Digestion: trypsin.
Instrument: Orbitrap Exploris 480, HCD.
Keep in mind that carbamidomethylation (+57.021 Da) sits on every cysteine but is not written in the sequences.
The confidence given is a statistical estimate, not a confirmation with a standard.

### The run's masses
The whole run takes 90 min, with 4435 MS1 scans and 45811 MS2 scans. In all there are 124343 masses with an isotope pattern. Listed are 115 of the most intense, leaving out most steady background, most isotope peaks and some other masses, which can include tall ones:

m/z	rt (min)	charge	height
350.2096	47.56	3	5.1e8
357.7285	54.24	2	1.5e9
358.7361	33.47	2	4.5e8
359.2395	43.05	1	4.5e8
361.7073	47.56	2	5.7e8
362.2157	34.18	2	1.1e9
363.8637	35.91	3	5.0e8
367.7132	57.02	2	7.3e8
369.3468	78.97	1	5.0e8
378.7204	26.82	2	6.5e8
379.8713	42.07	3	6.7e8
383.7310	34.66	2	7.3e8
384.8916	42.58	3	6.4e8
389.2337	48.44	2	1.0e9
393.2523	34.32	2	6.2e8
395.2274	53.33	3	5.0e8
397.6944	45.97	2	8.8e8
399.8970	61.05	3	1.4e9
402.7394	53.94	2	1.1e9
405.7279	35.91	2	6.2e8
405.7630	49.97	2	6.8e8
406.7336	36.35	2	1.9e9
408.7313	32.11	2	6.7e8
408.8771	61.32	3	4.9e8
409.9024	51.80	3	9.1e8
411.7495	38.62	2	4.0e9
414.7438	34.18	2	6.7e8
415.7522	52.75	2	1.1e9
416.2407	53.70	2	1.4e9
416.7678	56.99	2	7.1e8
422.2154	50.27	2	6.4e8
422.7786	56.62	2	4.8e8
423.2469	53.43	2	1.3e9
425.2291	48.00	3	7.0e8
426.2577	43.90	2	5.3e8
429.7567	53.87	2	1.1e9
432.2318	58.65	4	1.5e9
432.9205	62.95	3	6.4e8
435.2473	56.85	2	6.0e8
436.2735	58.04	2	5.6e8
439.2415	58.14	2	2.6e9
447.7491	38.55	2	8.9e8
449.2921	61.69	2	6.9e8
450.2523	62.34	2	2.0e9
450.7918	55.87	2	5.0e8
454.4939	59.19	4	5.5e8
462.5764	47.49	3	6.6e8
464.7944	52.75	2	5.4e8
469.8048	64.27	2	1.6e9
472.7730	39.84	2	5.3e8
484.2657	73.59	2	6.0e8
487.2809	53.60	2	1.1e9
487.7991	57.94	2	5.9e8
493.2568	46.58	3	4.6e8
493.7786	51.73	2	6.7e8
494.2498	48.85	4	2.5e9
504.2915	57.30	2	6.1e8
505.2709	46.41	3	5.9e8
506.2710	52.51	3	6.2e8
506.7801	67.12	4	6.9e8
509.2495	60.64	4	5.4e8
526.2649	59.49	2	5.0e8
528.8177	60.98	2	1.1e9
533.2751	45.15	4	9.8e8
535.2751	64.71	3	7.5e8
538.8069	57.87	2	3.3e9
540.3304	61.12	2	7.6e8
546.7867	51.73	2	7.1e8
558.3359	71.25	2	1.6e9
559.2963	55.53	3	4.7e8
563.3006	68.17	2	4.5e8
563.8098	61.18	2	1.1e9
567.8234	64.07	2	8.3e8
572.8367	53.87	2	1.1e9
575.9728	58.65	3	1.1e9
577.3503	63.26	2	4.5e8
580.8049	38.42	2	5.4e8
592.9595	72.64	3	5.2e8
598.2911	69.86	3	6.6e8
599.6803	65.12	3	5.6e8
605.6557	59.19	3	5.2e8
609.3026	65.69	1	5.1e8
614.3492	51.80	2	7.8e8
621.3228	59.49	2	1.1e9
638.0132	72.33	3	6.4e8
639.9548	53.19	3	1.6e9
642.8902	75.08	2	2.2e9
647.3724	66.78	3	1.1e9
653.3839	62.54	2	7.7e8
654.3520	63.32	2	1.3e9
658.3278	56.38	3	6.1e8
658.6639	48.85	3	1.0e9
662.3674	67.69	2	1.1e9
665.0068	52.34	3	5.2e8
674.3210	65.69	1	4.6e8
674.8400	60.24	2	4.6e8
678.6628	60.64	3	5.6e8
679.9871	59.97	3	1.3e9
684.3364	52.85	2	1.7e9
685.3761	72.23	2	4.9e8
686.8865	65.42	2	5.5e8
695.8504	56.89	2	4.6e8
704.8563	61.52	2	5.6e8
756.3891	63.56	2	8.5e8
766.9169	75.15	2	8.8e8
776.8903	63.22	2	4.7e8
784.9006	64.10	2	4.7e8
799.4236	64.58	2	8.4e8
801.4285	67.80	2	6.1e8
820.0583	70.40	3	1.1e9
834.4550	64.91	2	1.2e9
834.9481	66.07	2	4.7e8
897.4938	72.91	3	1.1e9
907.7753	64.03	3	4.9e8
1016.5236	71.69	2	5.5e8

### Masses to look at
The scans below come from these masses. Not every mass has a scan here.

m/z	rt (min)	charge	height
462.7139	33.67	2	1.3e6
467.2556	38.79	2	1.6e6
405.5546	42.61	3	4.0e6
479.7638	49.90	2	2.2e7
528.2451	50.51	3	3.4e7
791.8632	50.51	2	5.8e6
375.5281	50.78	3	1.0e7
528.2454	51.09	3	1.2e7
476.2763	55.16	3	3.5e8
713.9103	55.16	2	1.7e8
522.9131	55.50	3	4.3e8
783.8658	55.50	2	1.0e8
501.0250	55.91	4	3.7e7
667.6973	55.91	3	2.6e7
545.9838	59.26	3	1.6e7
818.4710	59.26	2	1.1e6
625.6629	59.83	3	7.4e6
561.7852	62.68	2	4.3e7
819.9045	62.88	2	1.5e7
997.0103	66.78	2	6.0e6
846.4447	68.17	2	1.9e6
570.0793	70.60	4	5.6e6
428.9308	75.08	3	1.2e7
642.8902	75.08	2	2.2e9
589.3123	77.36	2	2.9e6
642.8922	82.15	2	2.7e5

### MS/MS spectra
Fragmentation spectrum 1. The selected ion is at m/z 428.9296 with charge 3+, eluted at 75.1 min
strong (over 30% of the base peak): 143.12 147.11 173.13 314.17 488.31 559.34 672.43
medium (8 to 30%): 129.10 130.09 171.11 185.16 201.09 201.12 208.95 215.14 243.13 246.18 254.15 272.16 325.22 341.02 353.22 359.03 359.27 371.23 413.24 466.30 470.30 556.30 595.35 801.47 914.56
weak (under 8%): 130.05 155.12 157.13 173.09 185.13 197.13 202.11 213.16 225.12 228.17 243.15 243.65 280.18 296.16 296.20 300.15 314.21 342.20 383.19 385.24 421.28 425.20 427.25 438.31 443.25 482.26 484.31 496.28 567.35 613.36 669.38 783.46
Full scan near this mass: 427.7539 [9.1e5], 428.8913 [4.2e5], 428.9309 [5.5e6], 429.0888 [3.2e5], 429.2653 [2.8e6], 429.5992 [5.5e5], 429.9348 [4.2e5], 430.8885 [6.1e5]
Peptide: GLTVLELAELVK (confident, 99%)
Assignments:
- 129.10: y1-H2O
- 130.09: y1-NH3
- 143.12: a2
- 147.11: y1
- 157.13: int. LA-CO
- 171.11: b2
- 173.09: int. AE-CO
- 173.13: int. TV-CO
- 185.13: int. LA
- 185.16: int. VL-CO
- 197.13: int. LT-H2O
- 201.09: int. AE
- 201.12: int. TV
- 213.16: int. VL
- 215.14: int. LT
- 225.12: int. LE-H2O
- 228.17: y2-H2O
- 243.13: int. LE
- 246.18: y2
- 254.15: b3-H2O
- 272.16: b3
- 280.18: y5++
- 296.16: int. ELA-H2O
- 296.20: int. LTV-H2O
- 314.17: int. ELA
- 314.21: int. LTV
- 342.20: int. VLE
- 353.22: b4-H2O
- 359.27: y3
- 371.23: b4
- 413.24: int. AELV
- 427.25: int. LELA
- 443.25: int. TVLE
- 466.30: b5-H2O
- 470.30: y4-H2O
- 484.31: b5
- 488.31: y4
- 559.34: y5
- 595.35: b6-H2O
- 613.36: b6
- 672.43: y6
- 783.46: y7-H2O
- 801.47: y7
- 914.56: y8

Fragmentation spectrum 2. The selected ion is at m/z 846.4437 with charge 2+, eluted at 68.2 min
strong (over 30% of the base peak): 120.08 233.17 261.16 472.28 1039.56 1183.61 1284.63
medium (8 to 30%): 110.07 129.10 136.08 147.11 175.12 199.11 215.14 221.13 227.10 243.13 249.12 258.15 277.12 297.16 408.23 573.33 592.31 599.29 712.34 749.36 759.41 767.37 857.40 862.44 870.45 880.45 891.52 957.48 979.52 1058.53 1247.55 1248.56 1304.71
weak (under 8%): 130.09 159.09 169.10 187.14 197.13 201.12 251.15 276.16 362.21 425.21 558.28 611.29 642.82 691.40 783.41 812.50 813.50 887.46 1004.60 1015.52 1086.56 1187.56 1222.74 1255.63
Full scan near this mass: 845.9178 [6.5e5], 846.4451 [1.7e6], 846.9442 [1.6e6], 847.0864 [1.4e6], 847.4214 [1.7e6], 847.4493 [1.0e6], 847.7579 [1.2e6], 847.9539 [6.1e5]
Peptide: FLFTPAQQWTPVEK (confident, 99%)
Assignments:
- 120.08: imm. F
- 129.10: y1-H2O
- 130.09: y1-NH3
- 147.11: y1
- 159.09: imm. W
- 169.10: int. PA
- 197.13: int. PV
- 199.11: int. TP
- 221.13: int. FT-CO
- 233.17: a2
- 249.12: int. FT
- 258.15: y2-H2O
- 261.16: b2
- 276.16: y2
- 297.16: int. PAQ
- 362.21: int. LFT
- 408.23: b3
- 425.21: int. PAQQ
- 472.28: y4
- 573.33: y5
- 592.31: y10++
- 611.29: int. PAQQW
- 712.34: int. PAQQWT
- 759.41: y6
- 887.46: y7
- 1015.52: y8
- 1086.56: y9
- 1183.61: y10

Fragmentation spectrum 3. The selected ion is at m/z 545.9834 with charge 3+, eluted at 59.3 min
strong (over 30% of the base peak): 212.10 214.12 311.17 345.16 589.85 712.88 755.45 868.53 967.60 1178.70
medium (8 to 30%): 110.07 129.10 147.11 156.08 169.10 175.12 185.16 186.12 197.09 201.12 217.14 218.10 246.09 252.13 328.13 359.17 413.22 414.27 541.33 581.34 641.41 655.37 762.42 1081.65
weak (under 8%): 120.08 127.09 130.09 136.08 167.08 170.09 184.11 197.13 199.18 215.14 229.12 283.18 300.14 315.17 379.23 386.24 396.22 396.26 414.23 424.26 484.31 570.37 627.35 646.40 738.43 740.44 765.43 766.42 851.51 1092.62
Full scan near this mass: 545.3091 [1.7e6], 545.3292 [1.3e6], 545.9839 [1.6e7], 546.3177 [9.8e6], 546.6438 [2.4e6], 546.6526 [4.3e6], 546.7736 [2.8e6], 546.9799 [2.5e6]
Peptide: VNMIPNVINARPGLK (confident, 99%)
Assignments:
- 129.10: y1-H2O
- 130.09: y1-NH3
- 147.11: y1
- 184.11: int. PN-CO
- 186.12: a2
- 197.09: b2-NH3
- 212.10: int. PN
- 214.12: b2
- 218.10: int. NM-CO
- 246.09: int. NM
- 311.17: int. PNV
- 328.13: b3-NH3
- 345.16: b3
- 359.17: int. NMI
- 396.26: y4-H2O
- 414.27: y4
- 424.26: int. IPNV
- 484.31: y9++
- 541.33: y10++
- 570.37: y5
- 581.34: y11-NH3++
- 589.85: y11++
- 641.41: y6
- 646.40: y12++
- 738.43: y7-NH3
- 755.45: y7
- 851.51: y8-NH3
- 868.53: y8
- 967.60: y9
- 1081.65: y10
- 1178.70: y11

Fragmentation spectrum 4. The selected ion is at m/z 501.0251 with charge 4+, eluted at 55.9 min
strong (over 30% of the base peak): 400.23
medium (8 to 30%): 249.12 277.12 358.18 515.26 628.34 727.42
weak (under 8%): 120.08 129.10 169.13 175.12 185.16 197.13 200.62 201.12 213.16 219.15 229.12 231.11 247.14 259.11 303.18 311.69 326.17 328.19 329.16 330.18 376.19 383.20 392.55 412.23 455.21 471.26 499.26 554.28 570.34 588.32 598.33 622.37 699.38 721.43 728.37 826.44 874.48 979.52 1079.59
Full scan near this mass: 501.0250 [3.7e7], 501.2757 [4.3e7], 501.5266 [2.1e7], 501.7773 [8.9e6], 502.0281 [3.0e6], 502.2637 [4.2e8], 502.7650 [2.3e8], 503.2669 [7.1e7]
Peptide: RGDLGVEVPVEEVPIHQK (fairly confident, 90%)
Assignments:
- 129.10: y1-H2O
- 311.69: y5++
- 329.16: b3
- 392.55: y10+++
- 412.23: y3
- 499.26: b5
- 570.34: a6
- 588.32: y10++
- 598.33: b6
- 622.37: y5
- 721.43: y6
- 826.44: b8
- 979.52: y8

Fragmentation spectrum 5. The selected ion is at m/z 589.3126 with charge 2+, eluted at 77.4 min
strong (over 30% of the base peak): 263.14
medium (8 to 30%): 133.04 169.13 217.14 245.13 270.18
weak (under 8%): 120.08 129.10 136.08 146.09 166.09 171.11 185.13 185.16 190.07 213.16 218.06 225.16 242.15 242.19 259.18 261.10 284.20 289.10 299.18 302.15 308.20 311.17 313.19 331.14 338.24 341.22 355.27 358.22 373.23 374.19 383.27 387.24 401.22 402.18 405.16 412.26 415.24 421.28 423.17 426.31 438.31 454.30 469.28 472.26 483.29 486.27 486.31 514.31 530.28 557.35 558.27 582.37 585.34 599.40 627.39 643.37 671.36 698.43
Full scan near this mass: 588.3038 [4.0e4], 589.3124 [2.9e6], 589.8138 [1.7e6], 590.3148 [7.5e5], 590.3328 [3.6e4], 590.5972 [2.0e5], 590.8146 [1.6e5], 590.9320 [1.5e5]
Peptide: LMLGVLAGCPF (fairly confident, 90%)
Assignments:
- 120.08: imm. F
- 133.04: imm. C(cam)
- 166.09: y1
- 171.11: int. LG
- 185.13: int. LA
- 185.16: int. VL-CO
- 190.07: int. GC-CO
- 213.16: int. VL
- 217.14: a2
- 218.06: int. GC
- 242.15: int. LAG
- 245.13: b2
- 263.14: y2
- 270.18: int. LGV
- 284.20: int. VLA
- 289.10: int. AGC
- 302.15: int. MLG
- 341.22: int. GVLA
- 358.22: b3
- 383.27: int. LGVL
- 387.24: a4
- 401.22: int. MLGV
- 402.18: int. LAGC
- 405.16: y3-H2O
- 415.24: b4
- 423.17: y3
- 486.31: a5
- 514.31: b5
- 627.39: b6
- 698.43: b7

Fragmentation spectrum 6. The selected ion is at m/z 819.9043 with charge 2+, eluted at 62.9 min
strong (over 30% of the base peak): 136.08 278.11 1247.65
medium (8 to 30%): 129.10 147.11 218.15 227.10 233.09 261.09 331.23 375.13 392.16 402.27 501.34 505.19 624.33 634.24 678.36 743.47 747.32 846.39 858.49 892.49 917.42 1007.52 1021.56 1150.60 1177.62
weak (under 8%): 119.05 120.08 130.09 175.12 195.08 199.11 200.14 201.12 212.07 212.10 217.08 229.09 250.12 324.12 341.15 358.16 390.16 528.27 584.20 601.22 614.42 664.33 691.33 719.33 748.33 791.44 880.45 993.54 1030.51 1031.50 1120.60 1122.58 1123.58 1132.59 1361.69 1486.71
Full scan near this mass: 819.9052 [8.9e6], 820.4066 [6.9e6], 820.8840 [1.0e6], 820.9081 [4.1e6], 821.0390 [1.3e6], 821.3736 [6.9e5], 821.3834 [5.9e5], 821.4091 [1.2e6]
Peptide: YNNPEYDELVAIAK (confident, 99%)
Assignments:
- 129.10: y1-H2O
- 130.09: y1-NH3
- 136.08: imm. Y
- 147.11: y1
- 199.11: int. PE-CO
- 200.14: y2-H2O
- 201.12: y2-NH3
- 212.10: int. NP
- 218.15: y2
- 227.10: int. PE
- 229.09: int. NN
- 250.12: a2
- 261.09: b2-NH3
- 278.11: b2
- 331.23: y3
- 341.15: int. NPE
- 358.16: int. DEL
- 375.13: b3-NH3
- 390.16: int. PEY
- 392.16: b3
- 402.27: y4
- 501.34: y5
- 505.19: int. PEYD
- 601.22: b5-NH3
- 614.42: y6
- 624.33: y11++
- 634.24: int. PEYDE
- 743.47: y7
- 747.32: int. PEYDEL
- 858.49: y8
- 1021.56: y9
- 1132.59: y10-H2O
- 1150.60: y10
- 1247.65: y11
- 1361.69: y12

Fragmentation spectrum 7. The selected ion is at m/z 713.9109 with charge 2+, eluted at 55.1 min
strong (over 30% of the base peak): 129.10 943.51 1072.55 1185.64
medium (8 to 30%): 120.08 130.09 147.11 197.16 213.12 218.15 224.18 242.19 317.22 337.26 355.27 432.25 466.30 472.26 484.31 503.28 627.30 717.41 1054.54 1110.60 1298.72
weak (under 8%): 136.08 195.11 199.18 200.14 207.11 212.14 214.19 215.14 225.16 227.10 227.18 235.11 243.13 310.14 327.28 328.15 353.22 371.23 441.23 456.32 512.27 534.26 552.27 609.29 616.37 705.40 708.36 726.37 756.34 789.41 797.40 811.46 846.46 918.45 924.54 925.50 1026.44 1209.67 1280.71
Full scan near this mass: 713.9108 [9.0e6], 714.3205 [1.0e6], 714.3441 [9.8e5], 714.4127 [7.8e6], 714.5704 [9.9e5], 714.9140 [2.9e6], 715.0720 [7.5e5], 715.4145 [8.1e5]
Peptide: KLIEPETIADVAK (confident, 99%)
Assignments:
- 129.10: y1-H2O
- 130.09: y1-NH3
- 147.11: y1
- 199.18: int. LI-CO
- 200.14: y2-H2O
- 214.19: a2
- 215.14: int. TI
- 218.15: y2
- 224.18: b2-H2O
- 225.16: b2-NH3
- 227.10: int. EP
- 227.18: int. LI
- 242.19: b2
- 243.13: int. IE
- 310.14: int. PET-H2O
- 317.22: y3
- 327.28: a3
- 328.15: int. PET
- 337.26: b3-H2O
- 355.27: b3
- 432.25: y4
- 441.23: int. PETI
- 456.32: a4
- 466.30: b4-H2O
- 472.26: y9++
- 484.31: b4
- 503.28: y5
- 512.27: int. PETIA
- 616.37: y6
- 627.30: int. PETIAD
- 705.40: prec-NH3++
- 717.41: y7
- 811.46: b7
- 846.46: y8
- 924.54: b8
- 925.50: y9-H2O
- 943.51: y9
- 1054.54: y10-H2O
- 1072.55: y10
- 1110.60: b10
- 1185.64: y11
- 1209.67: b11
- 1280.71: b12
- 1298.72: y12

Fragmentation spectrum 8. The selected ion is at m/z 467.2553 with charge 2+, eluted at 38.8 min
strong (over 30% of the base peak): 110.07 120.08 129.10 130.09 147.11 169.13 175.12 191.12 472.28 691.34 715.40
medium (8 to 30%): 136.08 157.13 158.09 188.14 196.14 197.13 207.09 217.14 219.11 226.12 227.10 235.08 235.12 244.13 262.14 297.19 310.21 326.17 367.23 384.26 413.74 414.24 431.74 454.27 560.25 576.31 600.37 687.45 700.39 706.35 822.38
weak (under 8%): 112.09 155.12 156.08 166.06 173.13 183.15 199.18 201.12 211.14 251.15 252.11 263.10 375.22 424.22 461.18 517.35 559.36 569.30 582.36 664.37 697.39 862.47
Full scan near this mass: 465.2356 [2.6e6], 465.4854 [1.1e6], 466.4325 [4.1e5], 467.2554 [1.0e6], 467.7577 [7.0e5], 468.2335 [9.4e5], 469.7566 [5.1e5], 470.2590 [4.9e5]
Peptide: AFDKPLDK (confident, 99%)
Assignments:
- 120.08: imm. F
- 129.10: y1-H2O
- 130.09: y1-NH3
- 147.11: y1
- 191.12: a2
- 219.11: b2
- 244.13: y2-H2O
- 262.14: y2
- 326.17: int. PLD
- 375.22: y3
- 431.74: y7++
- 454.27: y4-H2O
- 472.28: y4
- 582.36: y5-H2O
- 600.37: y5
- 697.39: y6-H2O
- 715.40: y6
- 862.47: y7

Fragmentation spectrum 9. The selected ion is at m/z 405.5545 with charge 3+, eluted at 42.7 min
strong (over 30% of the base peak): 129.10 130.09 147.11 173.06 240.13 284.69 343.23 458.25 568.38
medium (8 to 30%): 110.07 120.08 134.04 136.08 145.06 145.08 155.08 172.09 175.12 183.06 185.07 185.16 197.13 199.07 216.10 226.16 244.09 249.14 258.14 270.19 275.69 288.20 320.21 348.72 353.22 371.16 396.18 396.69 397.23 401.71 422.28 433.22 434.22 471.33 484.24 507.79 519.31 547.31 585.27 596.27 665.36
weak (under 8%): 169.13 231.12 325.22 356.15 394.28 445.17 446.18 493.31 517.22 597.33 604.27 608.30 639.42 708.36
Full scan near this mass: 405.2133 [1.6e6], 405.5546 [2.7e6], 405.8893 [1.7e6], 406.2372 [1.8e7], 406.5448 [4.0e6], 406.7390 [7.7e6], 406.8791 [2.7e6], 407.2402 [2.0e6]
Peptide: EAVLNRDEIR (fairly confident, 90%)
Assignments:
- 175.12: y1
- 270.19: y2-H2O
- 288.20: y2
- 401.71: y6++
- 458.25: y7++
- 507.79: y8++

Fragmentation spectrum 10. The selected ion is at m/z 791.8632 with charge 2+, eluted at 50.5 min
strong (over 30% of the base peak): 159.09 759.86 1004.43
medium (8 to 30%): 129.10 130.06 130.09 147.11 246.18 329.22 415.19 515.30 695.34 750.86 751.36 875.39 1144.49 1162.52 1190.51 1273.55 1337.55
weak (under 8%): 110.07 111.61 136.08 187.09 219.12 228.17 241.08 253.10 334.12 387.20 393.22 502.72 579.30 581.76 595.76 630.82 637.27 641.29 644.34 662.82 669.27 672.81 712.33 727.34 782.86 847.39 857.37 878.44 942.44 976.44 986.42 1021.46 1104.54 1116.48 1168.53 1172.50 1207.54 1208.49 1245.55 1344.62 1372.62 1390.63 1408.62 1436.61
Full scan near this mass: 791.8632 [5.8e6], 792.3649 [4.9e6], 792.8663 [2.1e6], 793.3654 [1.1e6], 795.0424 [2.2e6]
Peptide: EERPEAYEWM(+15.99)VK (confident, 99%)
Assignments:
- 129.10: y1-H2O
- 130.09: y1-NH3
- 136.08: imm. Y
- 147.11: y1
- 159.09: imm. W
- 228.17: y2-H2O
- 241.08: b2-H2O
- 246.18: y2
- 329.22: y3-CH4SO
- 334.12: int. WM(+15.99)
- 387.20: a3
- 393.22: y3
- 415.19: b3
- 502.72: b8++
- 515.30: y4-CH4SO
- 579.30: y4
- 595.76: b9++
- 630.82: y10-CH4SO++
- 641.29: b5
- 644.34: y5-CH4SO
- 662.82: y10++
- 669.27: b10++
- 695.34: y11-CH4SO++
- 712.33: b6
- 727.34: y11++
- 759.86: prec-CH4SO++
- 782.86: prec-H2O++
- 847.39: a7
- 857.37: b7-H2O
- 875.39: b7
- 878.44: y7-CH4SO
- 942.44: y7
- 976.44: a8
- 986.42: b8-H2O
- 1004.43: b8
- 1104.54: y9-CH4SO
- 1162.52: a9
- 1168.53: y9
- 1172.50: b9-H2O
- 1190.51: b9
- 1273.55: b10-CH4SO
- 1337.55: b10
- 1372.62: b11-CH4SO
- 1408.62: a11
- 1436.61: b11

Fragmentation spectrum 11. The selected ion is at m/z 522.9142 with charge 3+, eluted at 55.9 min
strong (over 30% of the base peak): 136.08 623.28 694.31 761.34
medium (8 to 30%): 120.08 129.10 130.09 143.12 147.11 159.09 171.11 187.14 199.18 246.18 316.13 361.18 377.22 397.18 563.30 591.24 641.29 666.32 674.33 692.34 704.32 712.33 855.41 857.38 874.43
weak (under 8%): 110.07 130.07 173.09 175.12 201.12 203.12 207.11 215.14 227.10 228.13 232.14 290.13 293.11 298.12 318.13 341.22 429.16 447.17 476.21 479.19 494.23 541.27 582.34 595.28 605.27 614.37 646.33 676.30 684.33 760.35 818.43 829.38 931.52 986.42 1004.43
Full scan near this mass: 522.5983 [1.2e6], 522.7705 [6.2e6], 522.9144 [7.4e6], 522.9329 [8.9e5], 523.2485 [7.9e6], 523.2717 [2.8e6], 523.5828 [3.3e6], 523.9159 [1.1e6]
Compared with scan 10, the neutral mass is about 15.99 Da lighter. The peaks in common include that scan's b5, b6, b8, y1 and y2. Moved by the same mass: that scan's y3 to 377.22, y4 to 563.30.
Peptide: EERPEAYEWMVK (confident, 99%)
Assignments:
- 129.10: y1-H2O
- 130.09: y1-NH3
- 136.08: imm. Y
- 147.11: y1
- 159.09: imm. W
- 227.10: int. PE
- 246.18: y2
- 290.13: int. WM-CO
- 293.11: int. YE
- 298.12: int. EW-H2O
- 316.13: int. EW
- 318.13: int. WM
- 377.22: y3
- 397.18: b3-H2O
- 429.16: int. EWM-H2O
- 447.17: int. EWM
- 479.19: int. YEW
- 494.23: b4-H2O
- 563.30: y4
- 623.28: b5-H2O
- 641.29: b5
- 674.33: y5-H2O
- 684.33: a6
- 692.34: y5
- 694.31: b6-H2O
- 712.33: b6
- 855.41: y6
- 857.38: b7-H2O
- 986.42: b8-H2O
- 1004.43: b8

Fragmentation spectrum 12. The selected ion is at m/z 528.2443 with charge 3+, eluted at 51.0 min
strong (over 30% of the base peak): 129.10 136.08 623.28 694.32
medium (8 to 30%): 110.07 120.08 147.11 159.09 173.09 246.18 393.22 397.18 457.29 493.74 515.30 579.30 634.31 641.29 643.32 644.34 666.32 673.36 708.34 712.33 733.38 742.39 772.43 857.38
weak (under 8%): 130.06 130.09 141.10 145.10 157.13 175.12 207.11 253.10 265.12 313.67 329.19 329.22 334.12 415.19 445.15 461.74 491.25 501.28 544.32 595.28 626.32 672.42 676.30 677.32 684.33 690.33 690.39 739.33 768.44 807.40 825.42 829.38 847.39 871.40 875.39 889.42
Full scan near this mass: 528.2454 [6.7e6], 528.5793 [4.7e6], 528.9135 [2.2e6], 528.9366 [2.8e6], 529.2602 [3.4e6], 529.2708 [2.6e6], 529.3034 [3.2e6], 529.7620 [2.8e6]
Same neutral mass as scan 10, at another charge and at about the same time. The peaks in common include that scan's b3, b5, b6, b7, y1, y2, y3 and y4.
Peptide: EERPEAYEWM(+15.99)VK (confident, 99%)
Assignments:
- 129.10: y1-H2O
- 130.09: y1-NH3
- 136.08: imm. Y
- 147.11: y1
- 159.09: imm. W
- 246.18: y2
- 329.22: y3-CH4SO
- 334.12: int. WM(+15.99)
- 393.22: y3
- 397.18: b3-H2O
- 415.19: b3
- 515.30: y4-CH4SO
- 579.30: y4
- 623.28: b5-H2O
- 641.29: b5
- 644.34: y5-CH4SO
- 684.33: a6
- 690.33: y5-H2O
- 694.32: b6-H2O
- 708.34: y5
- 712.33: b6
- 807.40: y6-CH4SO
- 847.39: a7
- 857.38: b7-H2O
- 871.40: y6
- 875.39: b7

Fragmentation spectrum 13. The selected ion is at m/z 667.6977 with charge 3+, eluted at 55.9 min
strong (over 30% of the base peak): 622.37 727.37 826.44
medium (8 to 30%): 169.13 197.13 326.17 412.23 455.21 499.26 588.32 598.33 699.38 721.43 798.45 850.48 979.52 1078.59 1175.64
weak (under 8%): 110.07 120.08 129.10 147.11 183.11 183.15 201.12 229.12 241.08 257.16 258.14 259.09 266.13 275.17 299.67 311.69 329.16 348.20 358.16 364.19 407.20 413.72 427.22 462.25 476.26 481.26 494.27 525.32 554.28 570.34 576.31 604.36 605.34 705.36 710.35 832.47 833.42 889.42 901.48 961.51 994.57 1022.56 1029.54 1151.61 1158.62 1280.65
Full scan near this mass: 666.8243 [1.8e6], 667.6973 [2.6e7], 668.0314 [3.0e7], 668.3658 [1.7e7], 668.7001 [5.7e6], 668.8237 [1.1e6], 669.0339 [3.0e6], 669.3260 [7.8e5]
The same neutral mass as scan 4, in a different charge state and at about the same time. Recurring here: that scan's b6, b8, y3, y5, y5++, y6, y8 and y10++.
Peptide: RGDLGVEVPVEEVPIHQK (confident, 99%)
Assignments:
- 110.07: imm. H
- 129.10: y1-H2O
- 147.11: y1
- 169.13: int. VP-CO
- 197.13: int. VP
- 201.12: int. DL-CO
- 229.12: int. DL
- 241.08: int. EE-H2O
- 257.16: y2-H2O
- 258.14: y2-NH3
- 259.09: int. EE
- 266.13: int. HQ
- 275.17: y2
- 299.67: b6++
- 311.69: y5++
- 326.17: int. EVP
- 329.16: b3
- 348.20: int. PIH
- 358.16: int. VEE
- 364.19: b7++
- 412.23: y3
- 413.72: b8++
- 455.21: int. PVEE
- 462.25: b9++
- 476.26: int. PIHQ
- 499.26: b5
- 525.32: y4
- 554.28: int. PVEEV
- 570.34: a6
- 576.31: b11++
- 588.32: y10++
- 598.33: b6
- 605.34: y5-NH3
- 622.37: y5
- 699.38: a7
- 710.35: b7-NH3
- 721.43: y6
- 727.37: b7
- 798.45: a8
- 826.44: b8
- 832.47: y7-H2O
- 850.48: y7
- 961.51: y8-H2O
- 979.52: y8
- 994.57: a10
- 1022.56: b10
- 1078.59: y9
- 1151.61: b11
- 1158.62: y10-NH3
- 1175.64: y10
- 1280.65: b12

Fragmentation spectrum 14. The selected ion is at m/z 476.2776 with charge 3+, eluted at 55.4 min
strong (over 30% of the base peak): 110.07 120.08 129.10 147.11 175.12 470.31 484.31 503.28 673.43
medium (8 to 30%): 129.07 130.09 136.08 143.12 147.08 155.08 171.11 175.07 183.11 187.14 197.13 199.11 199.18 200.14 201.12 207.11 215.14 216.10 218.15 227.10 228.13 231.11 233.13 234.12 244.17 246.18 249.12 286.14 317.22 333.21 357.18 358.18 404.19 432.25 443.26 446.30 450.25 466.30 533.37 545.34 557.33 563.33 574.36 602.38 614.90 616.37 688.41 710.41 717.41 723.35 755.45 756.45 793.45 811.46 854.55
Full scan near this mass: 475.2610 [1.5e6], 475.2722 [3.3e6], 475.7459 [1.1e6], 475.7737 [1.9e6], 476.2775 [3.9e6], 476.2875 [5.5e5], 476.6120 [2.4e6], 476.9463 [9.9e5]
Same neutral mass as scan 7, at another charge and at about the same time. The peaks in common include that scan's b7, y1, y2, y3, y4, y5, y6 and y7.
Peptide: KLIEPETIADVAK (confident, 99%)
Assignments:
- 129.10: y1-H2O
- 130.09: y1-NH3
- 147.11: y1
- 200.14: y2-H2O
- 201.12: y2-NH3
- 218.15: y2
- 286.14: int. ADV
- 317.22: y3
- 357.18: int. ADVA
- 432.25: y4
- 466.30: b4-H2O
- 484.31: b4
- 503.28: y5
- 616.37: y6
- 710.41: b6
- 717.41: y7
- 793.45: b7-H2O
- 811.46: b7

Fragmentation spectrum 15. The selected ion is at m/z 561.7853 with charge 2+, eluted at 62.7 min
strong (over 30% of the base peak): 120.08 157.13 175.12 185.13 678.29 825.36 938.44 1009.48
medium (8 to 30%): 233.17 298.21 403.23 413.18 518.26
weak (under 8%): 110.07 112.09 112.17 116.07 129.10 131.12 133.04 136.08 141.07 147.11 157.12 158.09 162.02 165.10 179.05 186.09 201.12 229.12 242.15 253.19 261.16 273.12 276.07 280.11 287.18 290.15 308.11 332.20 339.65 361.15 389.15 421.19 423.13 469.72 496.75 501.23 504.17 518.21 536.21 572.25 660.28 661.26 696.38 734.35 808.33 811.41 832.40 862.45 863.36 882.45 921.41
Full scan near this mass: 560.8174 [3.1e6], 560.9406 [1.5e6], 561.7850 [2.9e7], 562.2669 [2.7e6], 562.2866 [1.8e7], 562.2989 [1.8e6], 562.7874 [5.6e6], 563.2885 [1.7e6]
Peptide: LALFCDIDR (confident, 99%)
Assignments:
- 112.09: imm. R-NH3
- 120.08: imm. F
- 133.04: imm. C(cam)
- 157.13: a2
- 158.09: y1-NH3
- 175.12: y1
- 185.13: b2
- 201.12: int. DI-CO
- 229.12: int. DI
- 233.17: int. LF-CO
- 261.16: int. LF
- 273.12: y2-NH3
- 276.07: int. CD
- 280.11: int. FC-CO
- 290.15: y2
- 298.21: b3
- 308.11: int. FC
- 332.20: int. ALF
- 339.65: y5++
- 389.15: int. CDI
- 403.23: y3
- 413.18: y6++
- 421.19: int. LFC
- 423.13: int. FCD
- 469.72: y7++
- 501.23: y4-NH3
- 504.17: int. CDID
- 518.26: y4
- 536.21: int. LFCD
- 660.28: y5-H2O
- 661.26: y5-NH3
- 678.29: y5
- 808.33: y6-NH3
- 825.36: y6
- 921.41: y7-NH3
- 938.44: y7
- 1009.48: y8

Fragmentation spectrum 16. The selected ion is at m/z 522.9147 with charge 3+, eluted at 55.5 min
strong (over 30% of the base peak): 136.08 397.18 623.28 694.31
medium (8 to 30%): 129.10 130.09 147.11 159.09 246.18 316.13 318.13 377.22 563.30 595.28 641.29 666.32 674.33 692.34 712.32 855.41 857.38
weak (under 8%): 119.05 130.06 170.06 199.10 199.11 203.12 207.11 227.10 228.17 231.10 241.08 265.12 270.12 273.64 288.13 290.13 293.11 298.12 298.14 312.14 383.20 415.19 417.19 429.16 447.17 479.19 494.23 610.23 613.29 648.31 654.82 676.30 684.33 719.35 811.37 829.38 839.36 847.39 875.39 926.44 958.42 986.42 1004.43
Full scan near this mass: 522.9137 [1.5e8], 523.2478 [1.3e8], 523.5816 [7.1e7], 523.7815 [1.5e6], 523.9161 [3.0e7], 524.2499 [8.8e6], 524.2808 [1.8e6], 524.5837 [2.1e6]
Same precursor as scan 11 and at about the same time. Shared peaks include that scan's b6, b8, y1, y2, y3, y4, y5 and y6.
Peptide: EERPEAYEWMVK (confident, 99%)
Assignments:
- 129.10: y1-H2O
- 130.09: y1-NH3
- 136.08: imm. Y
- 147.11: y1
- 159.09: imm. W
- 199.10: b3-H2O++
- 199.11: int. PE-CO
- 227.10: int. PE
- 228.17: y2-H2O
- 231.10: a2
- 241.08: b2-H2O
- 246.18: y2
- 265.12: int. YE-CO
- 273.64: y4-NH3++
- 288.13: int. EW-CO
- 290.13: int. WM-CO
- 293.11: int. YE
- 298.12: int. EW-H2O
- 312.14: b5-H2O++
- 316.13: int. EW
- 318.13: int. WM
- 377.22: y3
- 383.20: int. ERP
- 397.18: b3-H2O
- 415.19: b3
- 417.19: int. WMV
- 429.16: int. EWM-H2O
- 447.17: int. EWM
- 479.19: int. YEW
- 494.23: b4-H2O
- 563.30: y4
- 610.23: int. YEWM
- 613.29: a5
- 623.28: b5-H2O
- 641.29: b5
- 654.82: y10++
- 674.33: y5-H2O
- 684.33: a6
- 692.34: y5
- 694.31: b6-H2O
- 712.32: b6
- 719.35: y11++
- 847.39: a7
- 855.41: y6
- 857.38: b7-H2O
- 875.39: b7
- 926.44: y7
- 986.42: b8-H2O
- 1004.43: b8

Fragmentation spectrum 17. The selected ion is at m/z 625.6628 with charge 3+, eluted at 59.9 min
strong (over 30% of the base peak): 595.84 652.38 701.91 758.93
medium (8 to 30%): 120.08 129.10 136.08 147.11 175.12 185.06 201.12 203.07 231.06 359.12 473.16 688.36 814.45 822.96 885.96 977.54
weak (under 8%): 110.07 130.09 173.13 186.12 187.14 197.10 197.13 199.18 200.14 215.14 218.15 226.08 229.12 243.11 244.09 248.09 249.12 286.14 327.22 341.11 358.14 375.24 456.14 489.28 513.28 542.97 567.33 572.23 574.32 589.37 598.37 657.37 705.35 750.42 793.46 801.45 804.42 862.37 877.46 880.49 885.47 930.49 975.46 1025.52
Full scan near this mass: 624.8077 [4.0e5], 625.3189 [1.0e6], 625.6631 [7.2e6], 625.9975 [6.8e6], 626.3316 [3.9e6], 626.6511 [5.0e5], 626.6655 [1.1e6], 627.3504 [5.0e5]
Peptide: DDQNVLGRPSGFTITVR (confident, 99%)
Assignments:
- 120.08: imm. F
- 173.13: int. TV-CO
- 175.12: y1
- 187.14: int. TI-CO
- 197.13: int. TI-H2O
- 201.12: int. TV
- 203.07: a2
- 215.14: int. TI
- 231.06: b2
- 243.11: int. QN
- 244.09: int. DQ
- 249.12: int. FT
- 327.22: int. LGR
- 341.11: b3-H2O
- 358.14: int. DQN
- 359.12: b3
- 375.24: y3
- 456.14: b4-NH3
- 473.16: b4
- 489.28: y9++
- 567.33: y10++
- 572.23: b5
- 589.37: y5
- 595.84: y11++
- 652.38: y12++
- 701.91: y13++
- 750.42: y14-NH3++
- 758.93: y14++
- 793.46: y7
- 814.45: y15-NH3++
- 822.96: y15++
- 880.49: y8
- 977.54: y9

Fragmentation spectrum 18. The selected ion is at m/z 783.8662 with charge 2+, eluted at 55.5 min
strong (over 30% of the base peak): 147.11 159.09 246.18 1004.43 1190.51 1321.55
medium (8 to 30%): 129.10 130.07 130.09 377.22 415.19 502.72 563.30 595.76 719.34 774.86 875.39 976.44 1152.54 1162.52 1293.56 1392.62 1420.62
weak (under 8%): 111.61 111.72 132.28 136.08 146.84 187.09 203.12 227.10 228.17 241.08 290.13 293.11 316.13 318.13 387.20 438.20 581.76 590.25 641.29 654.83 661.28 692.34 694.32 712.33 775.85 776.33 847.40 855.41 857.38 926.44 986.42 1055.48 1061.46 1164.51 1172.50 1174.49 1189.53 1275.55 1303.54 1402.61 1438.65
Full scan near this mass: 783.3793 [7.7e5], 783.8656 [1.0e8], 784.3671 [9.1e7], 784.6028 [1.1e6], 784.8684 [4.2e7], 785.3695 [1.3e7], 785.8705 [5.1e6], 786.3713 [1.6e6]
Same neutral mass as scan 11, in a different charge state and at about the same time. The peaks in common include that scan's b6, b8, y1, y2, y3, y4, y5 and y6.
Peptide: EERPEAYEWMVK (confident, 99%)
Assignments:
- 129.10: y1-H2O
- 130.09: y1-NH3
- 136.08: imm. Y
- 147.11: y1
- 159.09: imm. W
- 227.10: int. PE
- 228.17: y2-H2O
- 241.08: b2-H2O
- 246.18: y2
- 290.13: int. WM-CO
- 293.11: int. YE
- 316.13: int. EW
- 318.13: int. WM
- 377.22: y3
- 387.20: a3
- 415.19: b3
- 438.20: b7++
- 502.72: b8++
- 563.30: y4
- 590.25: int. PEAYE
- 595.76: b9++
- 641.29: b5
- 654.83: y10++
- 661.28: b10++
- 692.34: y5
- 694.32: b6-H2O
- 712.33: b6
- 719.34: y11++
- 774.86: prec-H2O++
- 847.40: a7
- 855.41: y6
- 857.38: b7-H2O
- 875.39: b7
- 926.44: y7
- 976.44: a8
- 986.42: b8-H2O
- 1004.43: b8
- 1055.48: y8
- 1152.54: y9
- 1162.52: a9
- 1172.50: b9-H2O
- 1190.51: b9
- 1293.56: a10
- 1303.54: b10-H2O
- 1321.55: b10
- 1392.62: a11
- 1402.61: b11-H2O
- 1420.62: b11

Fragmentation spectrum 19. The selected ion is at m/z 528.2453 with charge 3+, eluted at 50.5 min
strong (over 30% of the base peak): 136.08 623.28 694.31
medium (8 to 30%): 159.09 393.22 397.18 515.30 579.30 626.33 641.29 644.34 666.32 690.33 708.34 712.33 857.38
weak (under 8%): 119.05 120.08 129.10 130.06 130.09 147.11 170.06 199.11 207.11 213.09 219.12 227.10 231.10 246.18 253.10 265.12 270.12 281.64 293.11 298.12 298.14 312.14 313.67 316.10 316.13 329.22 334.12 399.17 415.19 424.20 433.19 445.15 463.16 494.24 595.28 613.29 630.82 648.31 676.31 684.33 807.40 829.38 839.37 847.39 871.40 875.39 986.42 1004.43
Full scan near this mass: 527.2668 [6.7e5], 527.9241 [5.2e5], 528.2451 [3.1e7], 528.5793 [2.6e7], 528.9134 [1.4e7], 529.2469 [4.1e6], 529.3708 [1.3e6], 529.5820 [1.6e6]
The same neutral mass as scan 10, in a different charge state and at about the same time. The peaks in common include scan 10's b5, b6, b7, b8, y1, y2, y3 and y4.
Peptide: EERPEAYEWM(+15.99)VK (confident, 99%)
Assignments:
- 129.10: y1-H2O
- 130.09: y1-NH3
- 136.08: imm. Y
- 147.11: y1
- 159.09: imm. W
- 199.11: int. PE-CO
- 227.10: int. PE
- 231.10: a2
- 246.18: y2
- 265.12: int. YE-CO
- 281.64: y4-NH3++
- 293.11: int. YE
- 298.12: int. EW-H2O
- 312.14: b5-H2O++
- 316.13: int. EW
- 329.22: y3-CH4SO
- 334.12: int. WM(+15.99)
- 393.22: y3
- 397.18: b3-H2O
- 415.19: b3
- 433.19: int. WM(+15.99)V
- 445.15: int. EWM(+15.99)-H2O
- 463.16: int. EWM(+15.99)
- 494.24: b4-H2O
- 515.30: y4-CH4SO
- 579.30: y4
- 613.29: a5
- 623.28: b5-H2O
- 641.29: b5
- 644.34: y5-CH4SO
- 684.33: a6
- 690.33: y5-H2O
- 694.31: b6-H2O
- 708.34: y5
- 712.33: b6
- 807.40: y6-CH4SO
- 847.39: a7
- 857.38: b7-H2O
- 871.40: y6
- 875.39: b7
- 986.42: b8-H2O
- 1004.43: b8

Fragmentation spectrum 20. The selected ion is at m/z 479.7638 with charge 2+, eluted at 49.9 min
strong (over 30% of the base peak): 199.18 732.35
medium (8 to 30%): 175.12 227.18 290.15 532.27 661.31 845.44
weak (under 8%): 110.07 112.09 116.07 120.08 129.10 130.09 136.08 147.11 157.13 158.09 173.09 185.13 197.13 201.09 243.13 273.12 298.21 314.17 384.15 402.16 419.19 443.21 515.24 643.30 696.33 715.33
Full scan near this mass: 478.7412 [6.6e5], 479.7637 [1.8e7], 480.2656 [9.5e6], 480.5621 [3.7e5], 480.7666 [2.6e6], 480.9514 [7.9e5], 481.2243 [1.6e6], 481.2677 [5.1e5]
Peptide: LIAEIEDR (confident, 99%)
Assignments:
- 112.09: imm. R-NH3
- 157.13: int. IA-CO
- 158.09: y1-NH3
- 173.09: int. AE-CO
- 175.12: y1
- 185.13: int. IA
- 199.18: a2
- 201.09: int. AE
- 227.18: b2
- 243.13: int. EI
- 273.12: y2-NH3
- 290.15: y2
- 298.21: b3
- 314.17: int. IAE
- 402.16: y3-NH3
- 419.19: y3
- 443.21: int. AEIE
- 515.24: y4-NH3
- 532.27: y4
- 643.30: y5-H2O
- 661.31: y5
- 715.33: y6-NH3
- 732.35: y6
- 845.44: y7

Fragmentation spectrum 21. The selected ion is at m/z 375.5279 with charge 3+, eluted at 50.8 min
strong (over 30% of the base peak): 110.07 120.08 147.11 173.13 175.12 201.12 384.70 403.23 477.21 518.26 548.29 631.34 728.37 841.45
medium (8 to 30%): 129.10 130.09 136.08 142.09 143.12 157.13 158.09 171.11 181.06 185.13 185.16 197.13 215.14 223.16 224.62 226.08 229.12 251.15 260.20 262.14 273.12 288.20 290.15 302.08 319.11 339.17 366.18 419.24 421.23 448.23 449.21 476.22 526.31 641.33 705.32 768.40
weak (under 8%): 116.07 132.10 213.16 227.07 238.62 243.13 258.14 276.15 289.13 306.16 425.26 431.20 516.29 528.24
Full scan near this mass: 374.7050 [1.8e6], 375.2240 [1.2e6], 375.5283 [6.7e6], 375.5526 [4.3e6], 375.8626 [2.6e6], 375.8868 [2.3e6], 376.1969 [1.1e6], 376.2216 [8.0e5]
Peptide: QDLHIDLDR (confident, 99%)
Assignments:
- 110.07: imm. H
- 158.09: y1-NH3
- 175.12: y1
- 226.08: b2-H2O
- 227.07: b2-NH3
- 238.62: b4-H2O++
- 273.12: y2-NH3
- 290.15: y2
- 339.17: b3-H2O
- 366.18: int. DLH
- 384.70: y6++
- 403.23: y3
- 476.22: b4-H2O
- 477.21: b4-NH3
- 518.26: y4
- 631.34: y5
- 705.32: b6-NH3
- 768.40: y6

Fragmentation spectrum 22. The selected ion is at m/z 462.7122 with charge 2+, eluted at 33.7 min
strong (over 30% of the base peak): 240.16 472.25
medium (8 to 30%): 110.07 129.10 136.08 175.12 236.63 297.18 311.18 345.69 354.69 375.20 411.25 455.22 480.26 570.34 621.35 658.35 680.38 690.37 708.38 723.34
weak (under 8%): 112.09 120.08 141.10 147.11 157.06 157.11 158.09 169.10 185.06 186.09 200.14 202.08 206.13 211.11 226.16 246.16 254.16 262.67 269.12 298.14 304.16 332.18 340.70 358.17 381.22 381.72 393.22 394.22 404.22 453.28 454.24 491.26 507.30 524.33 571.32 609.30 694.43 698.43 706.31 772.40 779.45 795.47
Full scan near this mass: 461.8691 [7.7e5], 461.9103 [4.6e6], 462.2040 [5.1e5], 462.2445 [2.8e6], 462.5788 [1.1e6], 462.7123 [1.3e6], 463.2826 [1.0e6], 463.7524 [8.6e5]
Peptide: SNNESFAR (fairly confident, 90%)
Assignments:
- 112.09: imm. R-NH3
- 120.08: imm. F
- 157.11: y1-H2O
- 158.09: y1-NH3
- 175.12: y1
- 185.06: b2-NH3
- 202.08: b2
- 246.16: y2
- 393.22: y3
- 480.26: y4
- 609.30: y5
- 706.31: y6-NH3
- 723.34: y6

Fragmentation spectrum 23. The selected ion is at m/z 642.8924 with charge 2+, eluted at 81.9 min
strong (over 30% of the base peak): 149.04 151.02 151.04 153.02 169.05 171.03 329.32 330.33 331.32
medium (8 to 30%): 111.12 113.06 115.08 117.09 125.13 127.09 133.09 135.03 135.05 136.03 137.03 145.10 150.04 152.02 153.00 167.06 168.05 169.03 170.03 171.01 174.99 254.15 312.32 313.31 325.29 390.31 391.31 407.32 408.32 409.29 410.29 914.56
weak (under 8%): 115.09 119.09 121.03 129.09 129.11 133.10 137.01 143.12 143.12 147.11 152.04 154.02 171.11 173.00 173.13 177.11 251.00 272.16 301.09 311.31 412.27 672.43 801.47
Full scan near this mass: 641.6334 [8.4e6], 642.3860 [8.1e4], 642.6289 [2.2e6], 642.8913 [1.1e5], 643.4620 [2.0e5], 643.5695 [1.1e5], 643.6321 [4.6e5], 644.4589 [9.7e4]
The same neutral mass as scan 1, in a different charge state, but 7 min later. The peaks in common include scan 1's b2, b3, y1, y6, y7 and y8.
Peptide: GLTVLELAELVK (fairly confident, 90%)
Assignments:
- 143.12: a2
- 147.11: y1
- 171.11: b2
- 254.15: b3-H2O
- 272.16: b3
- 672.43: y6
- 801.47: y7
- 914.56: y8

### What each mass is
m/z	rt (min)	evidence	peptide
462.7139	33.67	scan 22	SNNESFAR
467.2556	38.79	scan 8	AFDKPLDK
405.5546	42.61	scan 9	EAVLNRDEIR
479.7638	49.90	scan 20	LIAEIEDR
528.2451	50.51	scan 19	EERPEAYEWM(+15.99)VK
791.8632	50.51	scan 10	EERPEAYEWM(+15.99)VK
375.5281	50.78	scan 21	QDLHIDLDR
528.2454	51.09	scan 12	EERPEAYEWM(+15.99)VK
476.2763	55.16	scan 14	KLIEPETIADVAK
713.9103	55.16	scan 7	KLIEPETIADVAK
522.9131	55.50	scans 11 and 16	EERPEAYEWMVK
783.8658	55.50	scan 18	EERPEAYEWMVK
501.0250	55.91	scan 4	RGDLGVEVPVEEVPIHQK
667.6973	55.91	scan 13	RGDLGVEVPVEEVPIHQK
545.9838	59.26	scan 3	VNMIPNVINARPGLK
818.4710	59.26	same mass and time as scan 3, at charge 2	VNMIPNVINARPGLK
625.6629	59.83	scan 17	DDQNVLGRPSGFTITVR
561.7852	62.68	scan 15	LALFCDIDR
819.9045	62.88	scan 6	YNNPEYDELVAIAK
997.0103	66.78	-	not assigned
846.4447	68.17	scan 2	FLFTPAQQWTPVEK
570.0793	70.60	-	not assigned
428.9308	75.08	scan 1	GLTVLELAELVK
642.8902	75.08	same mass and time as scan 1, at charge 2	GLTVLELAELVK
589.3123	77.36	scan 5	LMLGVLAGCPF
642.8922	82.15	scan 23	GLTVLELAELVK